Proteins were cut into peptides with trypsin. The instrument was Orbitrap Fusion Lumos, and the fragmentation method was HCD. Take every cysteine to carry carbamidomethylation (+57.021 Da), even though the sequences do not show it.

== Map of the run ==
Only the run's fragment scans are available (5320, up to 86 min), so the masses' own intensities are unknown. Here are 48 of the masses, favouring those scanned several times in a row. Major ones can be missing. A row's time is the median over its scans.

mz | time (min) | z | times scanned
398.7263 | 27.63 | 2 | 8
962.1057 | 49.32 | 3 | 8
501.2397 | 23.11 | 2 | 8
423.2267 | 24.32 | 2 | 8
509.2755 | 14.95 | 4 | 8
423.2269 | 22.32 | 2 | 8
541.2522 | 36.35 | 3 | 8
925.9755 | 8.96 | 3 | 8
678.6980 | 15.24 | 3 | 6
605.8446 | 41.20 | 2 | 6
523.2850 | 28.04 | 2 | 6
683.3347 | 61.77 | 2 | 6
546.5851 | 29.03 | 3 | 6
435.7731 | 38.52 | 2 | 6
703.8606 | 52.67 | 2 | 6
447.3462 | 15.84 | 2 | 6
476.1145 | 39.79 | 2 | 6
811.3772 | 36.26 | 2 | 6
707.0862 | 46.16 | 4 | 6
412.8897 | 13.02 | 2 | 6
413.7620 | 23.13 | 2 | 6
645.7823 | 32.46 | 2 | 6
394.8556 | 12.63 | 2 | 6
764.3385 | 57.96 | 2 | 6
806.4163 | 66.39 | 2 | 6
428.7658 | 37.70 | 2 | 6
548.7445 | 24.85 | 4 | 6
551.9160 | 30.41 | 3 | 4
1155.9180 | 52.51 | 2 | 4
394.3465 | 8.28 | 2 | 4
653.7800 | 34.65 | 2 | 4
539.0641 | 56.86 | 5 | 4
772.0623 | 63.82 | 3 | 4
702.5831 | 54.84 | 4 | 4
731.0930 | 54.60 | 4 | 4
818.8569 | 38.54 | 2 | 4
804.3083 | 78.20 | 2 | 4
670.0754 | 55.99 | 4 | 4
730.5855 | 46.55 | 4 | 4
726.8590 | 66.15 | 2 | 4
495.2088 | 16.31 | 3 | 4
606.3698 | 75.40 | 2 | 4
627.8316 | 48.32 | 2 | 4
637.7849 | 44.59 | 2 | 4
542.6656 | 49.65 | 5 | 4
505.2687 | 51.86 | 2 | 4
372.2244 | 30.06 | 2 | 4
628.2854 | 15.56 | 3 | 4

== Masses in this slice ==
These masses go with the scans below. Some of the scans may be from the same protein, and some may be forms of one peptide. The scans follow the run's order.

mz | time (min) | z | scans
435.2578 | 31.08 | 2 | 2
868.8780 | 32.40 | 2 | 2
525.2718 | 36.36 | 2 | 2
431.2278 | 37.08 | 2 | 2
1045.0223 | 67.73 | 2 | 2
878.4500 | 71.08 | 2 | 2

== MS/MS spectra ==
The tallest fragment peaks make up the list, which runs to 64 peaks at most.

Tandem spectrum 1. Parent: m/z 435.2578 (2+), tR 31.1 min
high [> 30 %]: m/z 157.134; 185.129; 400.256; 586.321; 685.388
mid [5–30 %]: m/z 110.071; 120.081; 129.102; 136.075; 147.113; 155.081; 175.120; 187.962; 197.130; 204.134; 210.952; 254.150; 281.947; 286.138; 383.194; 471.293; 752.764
Ion assignments:
129.102 → y1-H2O
147.113 → y1
157.134 → a2
185.129 → b2
197.130 → int(PV)
204.134 → y2
254.150 → int(PVG)
286.138 → int(VDA)
383.194 → int(VDAP)
400.256 → y4
471.293 → y5
586.321 → y6
685.388 → y7
Best match: AIVDAPVGK
Certainty: almost certain, 99%

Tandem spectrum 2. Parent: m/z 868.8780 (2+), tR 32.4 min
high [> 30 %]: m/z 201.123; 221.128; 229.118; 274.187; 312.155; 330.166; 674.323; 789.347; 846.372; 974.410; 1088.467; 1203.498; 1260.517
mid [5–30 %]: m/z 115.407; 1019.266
Ion assignments:
201.123 → a2
229.118 → b2
274.187 → y2
312.155 → b3-H2O
330.166 → b3
674.323 → y6
789.347 → y7
846.372 → y8
1088.467 → y10
1203.498 → y11
1260.517 → y12
Best match: VETFGDNQGN(deam)GNNDVR
Certainty: almost certain, 98%

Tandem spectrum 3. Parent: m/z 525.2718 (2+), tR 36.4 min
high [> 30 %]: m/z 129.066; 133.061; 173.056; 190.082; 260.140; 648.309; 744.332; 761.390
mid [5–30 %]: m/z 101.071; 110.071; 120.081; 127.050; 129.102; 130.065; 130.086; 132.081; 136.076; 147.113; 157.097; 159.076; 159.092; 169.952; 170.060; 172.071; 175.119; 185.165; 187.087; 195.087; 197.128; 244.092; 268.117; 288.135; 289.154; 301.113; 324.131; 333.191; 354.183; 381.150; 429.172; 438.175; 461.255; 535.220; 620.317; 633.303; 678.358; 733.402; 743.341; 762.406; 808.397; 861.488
Ion assignments:
110.071 → immonium H
133.061 → y1
172.071 → y2-H2O
173.056 → y2-NH3
190.082 → y2
195.087 → b2
244.092 → int(EGG)
268.117 → b6^2
289.154 → y3
324.131 → b3
381.150 → b4
438.175 → b5
535.220 → b6
620.317 → a7
648.309 → b7
733.402 → a8
761.390 → b8
Best match: GHEGGPLIVGN
Certainty: almost certain, 99%

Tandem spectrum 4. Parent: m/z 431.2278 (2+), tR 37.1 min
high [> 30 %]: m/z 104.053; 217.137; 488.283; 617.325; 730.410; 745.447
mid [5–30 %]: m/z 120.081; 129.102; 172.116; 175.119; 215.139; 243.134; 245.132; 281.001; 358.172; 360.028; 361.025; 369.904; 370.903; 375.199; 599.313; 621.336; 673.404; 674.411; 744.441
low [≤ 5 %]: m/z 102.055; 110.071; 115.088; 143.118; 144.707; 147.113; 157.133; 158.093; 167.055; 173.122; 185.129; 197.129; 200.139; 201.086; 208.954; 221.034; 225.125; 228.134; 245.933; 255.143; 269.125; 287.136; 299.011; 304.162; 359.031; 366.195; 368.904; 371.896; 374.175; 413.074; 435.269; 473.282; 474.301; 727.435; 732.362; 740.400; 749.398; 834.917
Ion assignments:
102.055 → immonium E
104.053 → immonium M
157.133 → int(IA-CO)
158.093 → y1-NH3
175.119 → y1
185.129 → int(IA)
201.086 → int(AE)
215.139 → int(LE-CO)
217.137 → a2
225.125 → int(LE-H2O)
243.134 → int(LE)
245.132 → b2
287.136 → y2-NH3
304.162 → y2
358.172 → y3-NH3
374.175 → b3
375.199 → y3
488.283 → y4
599.313 → y5-H2O
617.325 → y5
730.410 → y6
Best match: MLEIAER
Certainty: almost certain, 99%

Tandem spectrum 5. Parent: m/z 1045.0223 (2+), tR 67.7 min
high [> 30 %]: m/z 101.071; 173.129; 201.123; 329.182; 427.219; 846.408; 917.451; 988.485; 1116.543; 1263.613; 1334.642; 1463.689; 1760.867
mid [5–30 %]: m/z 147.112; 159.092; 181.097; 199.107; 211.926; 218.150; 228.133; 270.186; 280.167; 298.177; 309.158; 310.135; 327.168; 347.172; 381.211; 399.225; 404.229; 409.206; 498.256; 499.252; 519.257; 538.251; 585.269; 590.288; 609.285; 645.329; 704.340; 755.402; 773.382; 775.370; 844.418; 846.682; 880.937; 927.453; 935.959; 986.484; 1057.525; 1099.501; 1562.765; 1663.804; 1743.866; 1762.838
Ion assignments: none made
Best match: none found

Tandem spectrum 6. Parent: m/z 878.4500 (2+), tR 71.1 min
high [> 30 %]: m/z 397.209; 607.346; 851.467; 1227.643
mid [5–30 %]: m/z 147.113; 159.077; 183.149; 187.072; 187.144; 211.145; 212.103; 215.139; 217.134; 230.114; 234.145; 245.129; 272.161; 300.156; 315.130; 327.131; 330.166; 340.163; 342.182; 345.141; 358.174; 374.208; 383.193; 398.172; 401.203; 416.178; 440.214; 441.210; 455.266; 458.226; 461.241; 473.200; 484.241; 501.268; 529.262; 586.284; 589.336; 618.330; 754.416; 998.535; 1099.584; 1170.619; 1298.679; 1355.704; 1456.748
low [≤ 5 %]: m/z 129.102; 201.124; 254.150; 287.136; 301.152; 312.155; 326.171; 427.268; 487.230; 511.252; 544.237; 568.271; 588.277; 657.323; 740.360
Ion assignments:
129.102 → y1-H2O
147.113 → y1
159.077 → a2
183.149 → int(PI-CO)
187.072 → b2
187.144 → int(IT-CO)
211.145 → int(PI)
212.103 → int(TGA-H2O)
215.139 → int(IT)
217.134 → int(FP-CO)
230.114 → int(TGA)
234.145 → y2
245.129 → int(FP)
272.161 → a3
287.136 → int(TGAG)
300.156 → b3
301.152 → int(AGAT)
312.155 → int(DIT-H2O)
330.166 → int(DIT)
342.182 → int(PFP)
374.208 → int(PIY)
383.193 → b4-H2O
397.209 → y3
401.203 → b4
440.214 → b5-H2O
455.266 → int(PFPI)
458.226 → b5
461.241 → int(PIYS)
501.268 → a6
511.252 → b6-H2O
529.262 → b6
568.271 → b7-H2O
586.284 → b7
589.336 → y5-H2O
607.346 → y5
618.330 → int(PFPIY)
657.323 → b8
740.360 → b9-H2O
754.416 → y6
851.467 → y7
998.535 → y8
1099.584 → y9
1170.619 → y10
1227.643 → y11
1298.679 → y12
1355.704 → y13
1456.748 → y14
Best match: ADITGAGATFPFPIYSK
Certainty: almost certain, 99%

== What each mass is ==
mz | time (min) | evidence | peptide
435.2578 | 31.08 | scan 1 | AIVDAPVGK
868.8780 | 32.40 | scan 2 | VETFGDNQGN(deam)GNNDVR
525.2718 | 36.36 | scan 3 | GHEGGPLIVGN
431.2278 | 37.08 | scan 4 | MLEIAER
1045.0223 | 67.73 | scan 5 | no label
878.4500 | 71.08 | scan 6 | ADITGAGATFPFPIYSK